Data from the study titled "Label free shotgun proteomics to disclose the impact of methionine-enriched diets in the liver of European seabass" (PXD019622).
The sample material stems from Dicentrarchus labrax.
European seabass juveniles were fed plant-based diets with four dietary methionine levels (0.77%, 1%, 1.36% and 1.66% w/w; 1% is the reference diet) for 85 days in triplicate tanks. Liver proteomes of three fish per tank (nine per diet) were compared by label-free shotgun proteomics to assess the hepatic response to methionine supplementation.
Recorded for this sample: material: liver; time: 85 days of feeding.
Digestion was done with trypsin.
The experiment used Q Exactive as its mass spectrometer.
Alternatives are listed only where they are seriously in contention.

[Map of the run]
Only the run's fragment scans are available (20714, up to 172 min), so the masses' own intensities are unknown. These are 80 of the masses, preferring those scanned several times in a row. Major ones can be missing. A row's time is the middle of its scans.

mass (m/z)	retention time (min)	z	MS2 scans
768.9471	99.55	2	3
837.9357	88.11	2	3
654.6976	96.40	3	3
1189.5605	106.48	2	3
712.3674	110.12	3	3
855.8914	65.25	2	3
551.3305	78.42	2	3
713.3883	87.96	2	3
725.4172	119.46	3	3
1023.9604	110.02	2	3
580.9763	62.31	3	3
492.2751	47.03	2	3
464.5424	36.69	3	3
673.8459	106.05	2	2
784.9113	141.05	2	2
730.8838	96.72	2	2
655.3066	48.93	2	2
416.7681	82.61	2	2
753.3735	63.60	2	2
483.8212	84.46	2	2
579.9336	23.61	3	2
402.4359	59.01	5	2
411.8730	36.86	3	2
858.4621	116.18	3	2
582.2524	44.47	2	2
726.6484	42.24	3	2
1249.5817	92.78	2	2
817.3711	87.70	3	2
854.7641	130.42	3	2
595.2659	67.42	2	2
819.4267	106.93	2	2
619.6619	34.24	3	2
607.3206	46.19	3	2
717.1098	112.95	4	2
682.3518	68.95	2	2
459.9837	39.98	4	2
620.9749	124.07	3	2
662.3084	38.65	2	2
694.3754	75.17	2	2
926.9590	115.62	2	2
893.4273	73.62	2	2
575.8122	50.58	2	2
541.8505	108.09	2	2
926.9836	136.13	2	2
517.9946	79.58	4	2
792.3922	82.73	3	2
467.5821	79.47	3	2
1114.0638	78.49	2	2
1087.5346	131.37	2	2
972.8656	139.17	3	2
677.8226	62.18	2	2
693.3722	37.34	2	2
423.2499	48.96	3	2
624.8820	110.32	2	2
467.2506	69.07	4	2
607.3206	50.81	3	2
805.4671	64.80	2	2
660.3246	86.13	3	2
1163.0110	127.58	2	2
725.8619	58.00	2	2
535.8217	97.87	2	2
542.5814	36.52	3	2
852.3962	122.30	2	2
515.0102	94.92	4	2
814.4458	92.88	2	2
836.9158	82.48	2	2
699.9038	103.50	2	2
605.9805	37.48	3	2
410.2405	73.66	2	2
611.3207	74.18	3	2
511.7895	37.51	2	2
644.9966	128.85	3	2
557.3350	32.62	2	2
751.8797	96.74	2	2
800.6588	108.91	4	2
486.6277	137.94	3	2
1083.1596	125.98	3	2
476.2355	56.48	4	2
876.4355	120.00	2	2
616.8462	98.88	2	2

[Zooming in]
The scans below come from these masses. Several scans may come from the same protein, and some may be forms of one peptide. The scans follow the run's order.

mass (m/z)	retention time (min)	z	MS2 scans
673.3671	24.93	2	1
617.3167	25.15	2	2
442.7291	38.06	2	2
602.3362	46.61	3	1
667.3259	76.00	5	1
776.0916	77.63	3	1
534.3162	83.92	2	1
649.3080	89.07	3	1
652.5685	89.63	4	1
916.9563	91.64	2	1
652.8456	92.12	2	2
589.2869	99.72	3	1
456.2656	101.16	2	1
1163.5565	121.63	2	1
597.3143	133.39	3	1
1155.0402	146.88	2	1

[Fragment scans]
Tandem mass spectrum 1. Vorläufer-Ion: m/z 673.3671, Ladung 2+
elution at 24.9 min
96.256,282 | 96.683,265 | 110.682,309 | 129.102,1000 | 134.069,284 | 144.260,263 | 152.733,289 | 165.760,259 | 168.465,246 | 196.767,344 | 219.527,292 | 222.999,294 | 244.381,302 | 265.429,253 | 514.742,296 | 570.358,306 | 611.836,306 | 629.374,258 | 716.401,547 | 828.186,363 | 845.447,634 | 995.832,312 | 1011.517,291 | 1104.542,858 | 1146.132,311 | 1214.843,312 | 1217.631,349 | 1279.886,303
Fragment ions:
y6 629.374
y7 716.401
y8 845.447
y10 1104.542
y11 1217.631
What it could be: {"KLMQESGVAVQR": "90%"}
Protein: Succinate--CoA ligase [GDP-forming] subunit beta, mitochondrial (SUCLG2, A0A8P4GB30)

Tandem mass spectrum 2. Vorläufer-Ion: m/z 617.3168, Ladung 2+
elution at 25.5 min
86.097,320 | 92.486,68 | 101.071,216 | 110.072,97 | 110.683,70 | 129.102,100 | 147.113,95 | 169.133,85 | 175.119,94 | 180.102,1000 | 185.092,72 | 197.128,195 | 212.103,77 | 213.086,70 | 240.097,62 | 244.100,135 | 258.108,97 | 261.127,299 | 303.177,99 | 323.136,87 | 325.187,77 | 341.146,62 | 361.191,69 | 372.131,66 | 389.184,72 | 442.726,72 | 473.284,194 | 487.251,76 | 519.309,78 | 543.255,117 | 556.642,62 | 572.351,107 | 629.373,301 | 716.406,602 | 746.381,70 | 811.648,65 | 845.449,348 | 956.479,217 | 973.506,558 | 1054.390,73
Relative to scan 1, this peptide measures about 112.10 Da lighter. The peaks in common include scan 1's y6, y7 and y8.
Fragment ions:
imm(L/I) 86.097
imm(Q) 101.071
y1 175.119
b2-CH4SO 197.128
int(QE-H2O) 240.097
int(QE) 258.108
b2 261.127
y2 303.177
b3-CH4SO 325.187
a3 361.191
b3 389.184
y4 473.284
y9++ 487.251
y5 572.351
y6 629.373
y7 716.406
y8 845.449
y9-NH3 956.479
y9 973.506
What it could be: {"LM(+15.99)QESGVAVQR": "99%"}
Protein: Succinate--CoA ligase [GDP-forming] subunit beta, mitochondrial (SUCLG2, A0A8P4GB30)

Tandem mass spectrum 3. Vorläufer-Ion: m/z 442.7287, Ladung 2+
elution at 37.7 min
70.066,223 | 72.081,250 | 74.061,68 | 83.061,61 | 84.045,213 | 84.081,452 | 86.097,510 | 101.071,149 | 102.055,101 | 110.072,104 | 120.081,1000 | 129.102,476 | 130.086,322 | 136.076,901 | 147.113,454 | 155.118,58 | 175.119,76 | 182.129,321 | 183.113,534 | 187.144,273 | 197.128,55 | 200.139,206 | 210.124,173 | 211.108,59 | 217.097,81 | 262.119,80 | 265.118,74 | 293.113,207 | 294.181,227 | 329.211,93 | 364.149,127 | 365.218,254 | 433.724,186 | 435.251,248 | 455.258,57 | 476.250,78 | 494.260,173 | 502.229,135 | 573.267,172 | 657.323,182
Fragment ions:
imm(V) 72.081
imm(E-H2O) 84.045
imm(K-NH3) 84.081
a1 101.071
imm(E) 102.055
imm(F) 120.081
y1-H2O 129.102
y1-NH3 130.086
imm(Y) 136.076
y1 147.113
a2 200.139
b2-H2O 210.124
b2-NH3 211.108
int(YE-CO) 265.118
int(YE) 293.113
y2 294.181
int(YEA) 364.149
y3 365.218
parent-H2O++ 433.724
y4-H2O 476.250
y4 494.260
b4-H2O 502.229
b5-H2O 573.267
y5 657.323
What it could be: {"QVYEAFK": "99%"}
Protein: Succinate--CoA ligase [GDP-forming] subunit beta, mitochondrial (SUCLG2, A0A8P4GB30)

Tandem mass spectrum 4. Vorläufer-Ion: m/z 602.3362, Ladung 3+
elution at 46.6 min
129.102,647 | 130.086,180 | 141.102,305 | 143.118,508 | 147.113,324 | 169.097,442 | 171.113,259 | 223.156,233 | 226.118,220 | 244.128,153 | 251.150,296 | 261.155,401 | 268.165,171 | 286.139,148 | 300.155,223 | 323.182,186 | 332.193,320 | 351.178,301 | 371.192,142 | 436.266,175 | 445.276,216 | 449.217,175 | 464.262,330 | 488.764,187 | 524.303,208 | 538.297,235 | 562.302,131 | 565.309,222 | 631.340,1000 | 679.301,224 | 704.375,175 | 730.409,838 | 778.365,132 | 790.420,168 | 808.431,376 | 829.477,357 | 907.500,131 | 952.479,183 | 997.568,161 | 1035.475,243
Fragment ions:
y1-H2O 129.102
y1-NH3 130.086
int(PA-CO) 141.102
y1 147.113
int(PA) 169.097
int(HL-CO) 223.156
y2-NH3 244.128
int(HL) 251.150
y2 261.155
int(PAV) 268.165
int(VGE) 286.139
a4 323.182
y3 332.193
b4 351.178
int(GELA) 371.192
a5 436.266
y4 445.276
b5 464.262
b10++ 488.764
b11++ 538.297
b6 565.309
y6 631.340
y7 730.409
b8-H2O 790.420
b8 808.431
y8 829.477
y10 997.568
What it could be: {"GGVHLTKDPAVVGELANK": "99%"}
Protein: Succinate--CoA ligase [GDP-forming] subunit beta, mitochondrial (SUCLG2, A0A8P4GB30)
Looks chimeric with: LGEQVC(+57.02)AC(+57.02)IR/2 at m/z 603.29, with b2 171.113, b3 300.155, y5 679.301, y6 778.365, y8 1035.475

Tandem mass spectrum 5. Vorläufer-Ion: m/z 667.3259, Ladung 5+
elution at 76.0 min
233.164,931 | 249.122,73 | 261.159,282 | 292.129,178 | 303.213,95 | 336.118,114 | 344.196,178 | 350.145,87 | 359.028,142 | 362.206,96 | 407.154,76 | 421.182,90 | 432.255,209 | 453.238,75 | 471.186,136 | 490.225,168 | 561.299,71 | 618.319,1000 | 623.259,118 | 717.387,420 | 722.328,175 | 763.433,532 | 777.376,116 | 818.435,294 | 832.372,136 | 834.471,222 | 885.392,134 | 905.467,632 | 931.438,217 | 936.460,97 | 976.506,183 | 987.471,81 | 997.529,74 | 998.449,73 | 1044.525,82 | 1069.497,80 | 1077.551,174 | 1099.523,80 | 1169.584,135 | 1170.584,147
Fragment ions:
a2 233.164
int(FT) 249.122
b2 261.159
int(YQ) 292.129
y2 303.213
b3-H2O 344.196
int(PDH) 350.145
b3 362.206
int(DYQ) 407.154
int(PAHD) 421.182
y3 432.255
y8++ 453.238
y4 561.299
y5 618.319
int(PDHC(+57.02)L) 623.259
y6 717.387
int(PDHC(+57.02)LV) 722.328
y14++ 777.376
y7 818.435
y8 905.467
y9 976.506
y18++ 987.471
y10 1077.551
What it could be: {"IFTLPDHC(+57.02)LVYPAHDYQGQTASTVGEERK": "90%"}
Protein: Persulfide dioxygenase ETHE1, mitochondrial (ethe1, A0A8P4KDW4)

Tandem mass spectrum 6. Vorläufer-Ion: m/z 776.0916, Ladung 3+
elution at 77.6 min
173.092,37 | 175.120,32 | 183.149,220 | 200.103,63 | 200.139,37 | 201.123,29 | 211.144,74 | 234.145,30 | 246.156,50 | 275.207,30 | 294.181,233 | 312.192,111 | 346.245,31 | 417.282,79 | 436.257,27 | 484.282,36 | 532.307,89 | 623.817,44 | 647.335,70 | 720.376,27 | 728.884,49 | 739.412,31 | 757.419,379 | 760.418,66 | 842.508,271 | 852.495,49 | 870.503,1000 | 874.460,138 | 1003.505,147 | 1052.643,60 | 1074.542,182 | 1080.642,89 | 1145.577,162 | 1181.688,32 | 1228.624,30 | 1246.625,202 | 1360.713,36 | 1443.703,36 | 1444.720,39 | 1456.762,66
Fragment ions:
int(TA) 173.092
int(LP-CO) 183.149
int(AK) 200.139
int(LP) 211.144
y2 275.207
int(PIT-H2O) 294.181
int(PIT) 312.192
y3 346.245
y4 417.282
b9++ 484.282
y5 532.307
y12++ 623.817
y6 647.335
y14-NH3++ 720.376
y14++ 728.884
b7-H2O 739.412
b7 757.419
y7 760.418
a8 842.508
b8-H2O 852.495
b8 870.503
y8 874.460
y9 1003.505
a10 1052.643
y10 1074.542
b10 1080.642
y11 1145.577
b11 1181.688
y12-H2O 1228.624
y12 1246.625
y14 1456.762
What it could be: {"RILTESGLPITAAENLDDAAKK": "99%"}
Protein: Succinate--CoA ligase [GDP-forming] subunit beta, mitochondrial (SUCLG2, A0A8P4GB30)

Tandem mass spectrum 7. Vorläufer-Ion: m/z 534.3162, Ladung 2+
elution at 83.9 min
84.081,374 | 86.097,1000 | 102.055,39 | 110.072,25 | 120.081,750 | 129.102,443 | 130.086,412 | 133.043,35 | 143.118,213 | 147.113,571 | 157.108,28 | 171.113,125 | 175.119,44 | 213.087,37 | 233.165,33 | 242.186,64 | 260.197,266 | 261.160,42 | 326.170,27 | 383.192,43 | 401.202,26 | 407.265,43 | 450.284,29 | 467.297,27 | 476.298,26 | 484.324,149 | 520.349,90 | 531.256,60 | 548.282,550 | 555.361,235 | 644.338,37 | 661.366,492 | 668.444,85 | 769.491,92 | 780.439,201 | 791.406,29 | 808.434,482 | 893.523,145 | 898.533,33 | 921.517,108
Fragment ions:
imm(K-NH3) 84.081
imm(L/I) 86.097
imm(F) 120.081
y1-H2O 129.102
y1-NH3 130.086
y1 147.113
int(LF-CO) 233.165
y2-H2O 242.186
y2 260.197
int(LF) 261.160
y3 407.265
y4 520.349
b4-NH3 531.256
b4 548.282
b5-NH3 644.338
b5 661.366
a6 780.439
b6-NH3 791.406
b6 808.434
a7 893.523
b7 921.517
What it could be: {"RLYDLFLK": "99%"}
Protein: Succinate--CoA ligase [GDP-forming] subunit beta, mitochondrial (SUCLG2, A0A8P4GB30)

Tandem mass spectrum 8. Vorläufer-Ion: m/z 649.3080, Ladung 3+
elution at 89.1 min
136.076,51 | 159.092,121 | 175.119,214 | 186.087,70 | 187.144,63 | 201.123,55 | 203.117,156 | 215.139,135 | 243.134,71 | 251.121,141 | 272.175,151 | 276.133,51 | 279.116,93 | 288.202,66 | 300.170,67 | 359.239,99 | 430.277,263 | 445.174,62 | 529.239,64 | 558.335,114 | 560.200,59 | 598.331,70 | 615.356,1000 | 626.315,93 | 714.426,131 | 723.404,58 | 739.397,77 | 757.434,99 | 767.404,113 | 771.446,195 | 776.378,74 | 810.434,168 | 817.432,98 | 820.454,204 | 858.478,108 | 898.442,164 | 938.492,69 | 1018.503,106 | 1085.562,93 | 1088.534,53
Fragment ions:
imm(W) 159.092
y1 175.119
int(GQ) 186.087
a2 272.175
y2 288.202
b2 300.170
y3 359.239
y4 430.277
int(PTMD) 445.174
b4 529.239
y5 558.335
int(PTMDD) 560.200
y6-NH3 598.331
y6 615.356
y7 714.426
y8 771.446
y9 858.478
y11 1088.534
What it could be: {"WIDNPTMDDSGVGQAAIR": "99%"}
Protein: Vinculin (LOC127373107, A0A8P4KPX5)

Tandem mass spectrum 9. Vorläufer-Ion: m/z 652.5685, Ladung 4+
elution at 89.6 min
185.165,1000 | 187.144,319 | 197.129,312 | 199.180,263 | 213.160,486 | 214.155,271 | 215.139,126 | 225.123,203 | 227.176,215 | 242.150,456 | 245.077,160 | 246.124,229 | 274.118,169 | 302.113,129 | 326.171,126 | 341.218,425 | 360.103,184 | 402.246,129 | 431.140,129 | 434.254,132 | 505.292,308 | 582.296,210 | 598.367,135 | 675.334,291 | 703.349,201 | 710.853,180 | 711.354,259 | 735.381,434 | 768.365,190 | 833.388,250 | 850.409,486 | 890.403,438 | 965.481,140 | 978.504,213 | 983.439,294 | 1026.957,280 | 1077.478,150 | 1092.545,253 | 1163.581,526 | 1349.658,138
Fragment ions:
a2 185.165
int(LT-CO) 187.144
int(LT-H2O) 197.129
b2 213.160
int(LQ-CO) 214.155
int(LT) 215.139
int(LQ) 242.150
int(DE) 245.077
int(SW-CO) 246.124
int(SW) 274.118
int(WD) 302.113
b3 341.218
int(DED) 360.103
int(DEDA) 431.140
y3 434.254
y4 505.292
y10++ 582.296
y11++ 675.334
y12++ 710.853
y12++ 13C 711.354
y6 735.381
y13++ 768.365
y7-NH3 833.388
y7 850.409
y15++ 890.403
y8 978.504
y16++ 983.439
y17++ 1026.957
y18++ 1077.478
y9 1092.545
y10 1163.581
y11 1349.658
What it could be: {"VLQLTSWDEDAWANKDTEAMKR": "99%"}
Protein: Vinculin (LOC127373107, A0A8P4KPX5)

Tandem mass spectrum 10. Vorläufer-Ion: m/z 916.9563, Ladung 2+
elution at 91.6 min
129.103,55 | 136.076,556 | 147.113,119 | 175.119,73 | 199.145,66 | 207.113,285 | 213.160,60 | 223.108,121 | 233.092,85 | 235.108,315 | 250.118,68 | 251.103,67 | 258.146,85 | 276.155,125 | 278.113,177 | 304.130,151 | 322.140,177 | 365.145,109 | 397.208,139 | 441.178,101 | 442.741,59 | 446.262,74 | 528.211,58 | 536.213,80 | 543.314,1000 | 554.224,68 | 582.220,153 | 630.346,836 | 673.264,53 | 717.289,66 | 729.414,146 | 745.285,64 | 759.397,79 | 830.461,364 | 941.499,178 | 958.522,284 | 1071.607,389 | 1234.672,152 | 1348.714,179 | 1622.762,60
Fragment ions:
y1-H2O 129.103
imm(Y) 136.076
y1 147.113
a2 207.113
int(SY-CO) 223.108
int(SY-H2O) 233.092
b2 235.108
int(YN-CO) 250.118
int(SY) 251.103
y2-H2O 258.146
y2 276.155
int(YN) 278.113
b3-H2O 304.130
b3 322.140
int(SYN) 365.145
int(PGLE) 397.208
int(YNY) 441.178
y4 446.262
int(SYNY) 528.211
y5 543.314
b5-NH3 582.220
y6 630.346
y7 729.414
b6-NH3 745.285
y8 830.461
y9-NH3 941.499
y9 958.522
y10 1071.607
y11 1234.672
y12 1348.714
What it could be: {"YASYNYLQTVSPGLEK": "99%"}
Protein: Mannosyl-oligosaccharide glucosidase (mogs, A0A8C4EEN3)

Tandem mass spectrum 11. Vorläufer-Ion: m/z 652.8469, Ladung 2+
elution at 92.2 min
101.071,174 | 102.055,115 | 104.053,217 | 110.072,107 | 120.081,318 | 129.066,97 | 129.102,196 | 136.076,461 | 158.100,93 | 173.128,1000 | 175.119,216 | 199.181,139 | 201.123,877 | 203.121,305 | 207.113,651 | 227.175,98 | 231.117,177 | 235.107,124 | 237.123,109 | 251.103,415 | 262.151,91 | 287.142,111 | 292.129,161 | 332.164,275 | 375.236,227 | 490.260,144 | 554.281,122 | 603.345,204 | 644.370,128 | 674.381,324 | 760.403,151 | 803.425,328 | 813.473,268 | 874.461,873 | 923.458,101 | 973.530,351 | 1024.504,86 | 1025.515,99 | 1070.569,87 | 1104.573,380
Fragment ions:
imm(E) 102.055
imm(M) 104.053
a2 173.128
y1 175.119
b2 201.123
int(VM-CO) 203.121
int(VM) 231.117
y2 262.151
b3 332.164
y3 375.236
y4 490.260
y5 603.345
y6 674.381
y7 803.425
y8 874.461
y9 973.530
y10 1104.573
What it could be: {"TVMVAEALDISR": "99%"}
Protein: Succinate--CoA ligase [GDP-forming] subunit beta, mitochondrial (SUCLG2, A0A8P4GB30)

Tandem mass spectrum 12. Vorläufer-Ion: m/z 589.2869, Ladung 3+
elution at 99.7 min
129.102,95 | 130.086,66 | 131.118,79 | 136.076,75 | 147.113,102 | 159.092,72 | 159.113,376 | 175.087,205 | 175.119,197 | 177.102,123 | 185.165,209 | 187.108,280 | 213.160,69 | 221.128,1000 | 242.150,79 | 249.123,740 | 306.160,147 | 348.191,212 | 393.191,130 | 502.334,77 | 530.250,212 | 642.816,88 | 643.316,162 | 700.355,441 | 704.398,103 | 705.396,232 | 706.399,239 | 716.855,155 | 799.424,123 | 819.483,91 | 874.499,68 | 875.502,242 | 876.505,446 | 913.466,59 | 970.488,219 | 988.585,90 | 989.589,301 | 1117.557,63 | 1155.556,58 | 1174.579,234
Fragment ions:
y1-H2O 129.102
y1-NH3 130.086
imm(Y) 136.076
y1 147.113
imm(W) 159.092
a2 306.160
b10++ 642.816
y12++ 716.855
What it could be: {"FWGSYRPQVYFGMK": "60%"}
Protein: Mannosyl-oligosaccharide glucosidase (mogs, A0A8C4EEN3), if the peptide is right

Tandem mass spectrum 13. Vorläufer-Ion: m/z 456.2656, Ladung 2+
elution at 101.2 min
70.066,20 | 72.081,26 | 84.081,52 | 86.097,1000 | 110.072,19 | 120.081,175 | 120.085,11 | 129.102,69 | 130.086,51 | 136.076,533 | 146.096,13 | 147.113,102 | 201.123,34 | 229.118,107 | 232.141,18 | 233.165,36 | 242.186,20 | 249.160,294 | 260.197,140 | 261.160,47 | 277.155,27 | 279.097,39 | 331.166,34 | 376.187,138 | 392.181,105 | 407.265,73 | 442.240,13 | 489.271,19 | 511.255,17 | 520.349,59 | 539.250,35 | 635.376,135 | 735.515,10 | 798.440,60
Fragment ions:
imm(K-NH3) 84.081
imm(L/I) 86.097
imm(F) 120.081
y1-H2O 129.102
y1-NH3 130.086
imm(Y) 136.076
y1 147.113
int(DL-CO) 201.123
int(DL) 229.118
int(LF-CO) 233.165
y2-H2O 242.186
a2 249.160
y2 260.197
int(LF) 261.160
b2 277.155
int(YD) 279.097
int(DLF) 376.187
b3 392.181
y3 407.265
int(DLFL) 489.271
y4 520.349
int(YDLF) 539.250
y5 635.376
y6 798.440
What it could be: {"LYDLFLK": "50%", "IYDIFLK": "50%"}
Mass alone cannot separate the I and L versions.
Protein: Succinate--CoA ligase [GDP-forming] subunit beta, mitochondrial (SUCLG2, A0A8P4GB30)

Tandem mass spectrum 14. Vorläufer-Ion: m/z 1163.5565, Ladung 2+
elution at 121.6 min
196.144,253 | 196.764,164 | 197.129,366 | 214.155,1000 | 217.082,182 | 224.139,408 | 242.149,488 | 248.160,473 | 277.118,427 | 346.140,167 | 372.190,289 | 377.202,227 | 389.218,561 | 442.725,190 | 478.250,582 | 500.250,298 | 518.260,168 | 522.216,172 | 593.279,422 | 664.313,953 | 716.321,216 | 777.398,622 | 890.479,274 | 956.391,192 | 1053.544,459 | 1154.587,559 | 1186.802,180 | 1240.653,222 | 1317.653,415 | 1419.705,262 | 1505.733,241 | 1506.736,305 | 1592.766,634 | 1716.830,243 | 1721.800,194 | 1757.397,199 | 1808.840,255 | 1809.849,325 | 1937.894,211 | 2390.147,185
Fragment ions:
a2 214.155
int(ES) 217.082
b2-H2O 224.139
b2 242.149
y2 248.160
int(FE) 277.118
b3-NH3 372.190
y3 377.202
b3 389.218
y4 478.250
b4-H2O 500.250
b4 518.260
y5 593.279
y6 664.313
b6-H2O 716.321
y7 777.398
y8 890.479
y9 1053.544
y10 1154.587
y11 1317.653
y13 1505.733
y13 13C 1506.736
y14 1592.766
y15 1721.800
y16 1808.840
y16 13C 1809.849
y17 1937.894
What it could be: {"QLFESESSTYTYLLADTETK": "99%"}
Protein: Persulfide dioxygenase ETHE1, mitochondrial (ethe1, A0A8P4KDW4)

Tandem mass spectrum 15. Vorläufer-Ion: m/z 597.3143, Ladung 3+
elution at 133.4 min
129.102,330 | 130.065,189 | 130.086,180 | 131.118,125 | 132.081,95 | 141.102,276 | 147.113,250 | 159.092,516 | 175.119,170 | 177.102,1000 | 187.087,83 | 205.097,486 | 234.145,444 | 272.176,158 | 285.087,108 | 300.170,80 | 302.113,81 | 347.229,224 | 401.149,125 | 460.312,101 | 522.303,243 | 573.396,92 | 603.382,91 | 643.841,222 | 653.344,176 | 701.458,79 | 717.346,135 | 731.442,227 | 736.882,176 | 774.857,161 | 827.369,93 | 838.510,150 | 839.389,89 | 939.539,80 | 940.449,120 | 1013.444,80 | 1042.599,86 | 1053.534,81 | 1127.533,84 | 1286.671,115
Fragment ions:
y1-H2O 129.102
y1-NH3 130.086
y1 147.113
imm(W) 159.092
a2 177.102
b2-H2O 187.087
b2 205.097
y2 234.145
b3-H2O 300.170
int(WD) 302.113
y3 347.229
y4 460.312
y5 573.396
y11++ 643.841
y6 701.458
y12++ 736.882
y7 838.510
y9 1042.599
y11 1286.671
What it could be: {"GFLWDEGFHQLLLSK": "99%"}
Protein: Mannosyl-oligosaccharide glucosidase (mogs, A0A8C4EEN3)

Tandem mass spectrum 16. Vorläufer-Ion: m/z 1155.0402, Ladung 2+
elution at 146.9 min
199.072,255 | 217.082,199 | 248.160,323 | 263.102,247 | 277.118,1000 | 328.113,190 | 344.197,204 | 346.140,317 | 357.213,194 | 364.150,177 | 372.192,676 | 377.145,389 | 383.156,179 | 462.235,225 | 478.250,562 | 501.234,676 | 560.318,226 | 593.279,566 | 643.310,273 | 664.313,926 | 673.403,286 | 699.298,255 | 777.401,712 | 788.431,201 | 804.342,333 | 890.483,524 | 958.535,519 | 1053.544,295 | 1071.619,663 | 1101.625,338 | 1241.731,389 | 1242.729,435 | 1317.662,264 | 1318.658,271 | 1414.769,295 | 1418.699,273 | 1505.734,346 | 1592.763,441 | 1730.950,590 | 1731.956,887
Compared with scan 14, this peptide measures about 17.03 Da lighter. The peaks in common include that scan's y5, y6, y7, y8, y9, y11, y13 and y14. Moved by the same mass: scan 14's b3 to 372.192, b4 to 501.234.
Fragment ions:
int(ES-H2O) 199.072
int(ES) 217.082
y2 248.160
int(FE) 277.118
a3 344.197
int(FES-H2O) 346.140
int(FES) 364.150
b3 372.192
y4 478.250
b4 501.234
y5 593.279
y6 664.313
b6-H2O 699.298
y7 777.401
b7 804.342
y8 890.483
y9 1053.544
y11 1317.662
y11 13C 1318.658
y12 1418.699
y13 1505.734
y14 1592.763
What it could be: {"(-17.03)-QLFESESSTYTYLLADTETK": "99%"}
Protein: Persulfide dioxygenase ETHE1, mitochondrial (ethe1, A0A8P4KDW4)

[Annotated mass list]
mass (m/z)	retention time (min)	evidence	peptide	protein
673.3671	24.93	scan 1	KLMQESGVAVQR	SUCLG2
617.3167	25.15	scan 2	LM(+15.99)QESGVAVQR	SUCLG2
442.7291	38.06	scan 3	QVYEAFK	SUCLG2
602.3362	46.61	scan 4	GGVHLTKDPAVVGELANK	SUCLG2
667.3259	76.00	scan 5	IFTLPDHC(+57.02)LVYPAHDYQGQTASTVGEERK	ethe1
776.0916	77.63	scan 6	RILTESGLPITAAENLDDAAKK	SUCLG2
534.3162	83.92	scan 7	RLYDLFLK	SUCLG2
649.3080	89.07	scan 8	WIDNPTMDDSGVGQAAIR	Vinculin (A0A8P4KPX5)
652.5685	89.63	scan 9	VLQLTSWDEDAWANKDTEAMKR	Vinculin (A0A8P4KPX5)
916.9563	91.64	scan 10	YASYNYLQTVSPGLEK	mogs
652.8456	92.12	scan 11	TVMVAEALDISR	SUCLG2
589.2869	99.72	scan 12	FWGSYRPQVYFGMK (uncertain)	mogs, if the peptide is right
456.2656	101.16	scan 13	LYDLFLK (I or L uncertain)	SUCLG2
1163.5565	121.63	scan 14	QLFESESSTYTYLLADTETK	ethe1
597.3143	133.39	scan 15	GFLWDEGFHQLLLSK	mogs
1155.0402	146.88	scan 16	(-17.03)-QLFESESSTYTYLLADTETK	ethe1

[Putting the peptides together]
- Scans 1, 2, 3, 4, 6, 7, 11 and 13: 8 peptides of Succinate--CoA ligase [GDP-forming] subunit beta, mitochondrial (SUCLG2, A0A8P4GB30). These scans cover residues 47-58, 111-128, 148-159, 236-243, 350-356 and 412-433 of its 440 residues.
- Scans 5, 14 and 16: 2 peptides of Persulfide dioxygenase ETHE1, mitochondrial (ethe1, A0A8P4KDW4). These scans cover residues 70-89 and 225-253 of its 295 residues.
- Scans 8 and 9: 2 peptides of Vinculin (LOC127373107, A0A8P4KPX5). These scans cover residues 247-268 and 503-520 of its 1066 residues.
- Scans 10 and 15: 2 peptides of Mannosyl-oligosaccharide glucosidase (mogs, A0A8C4EEN3). These scans cover residues 254-269 and 437-451 of its 845 residues. Scan 12 may belong here too.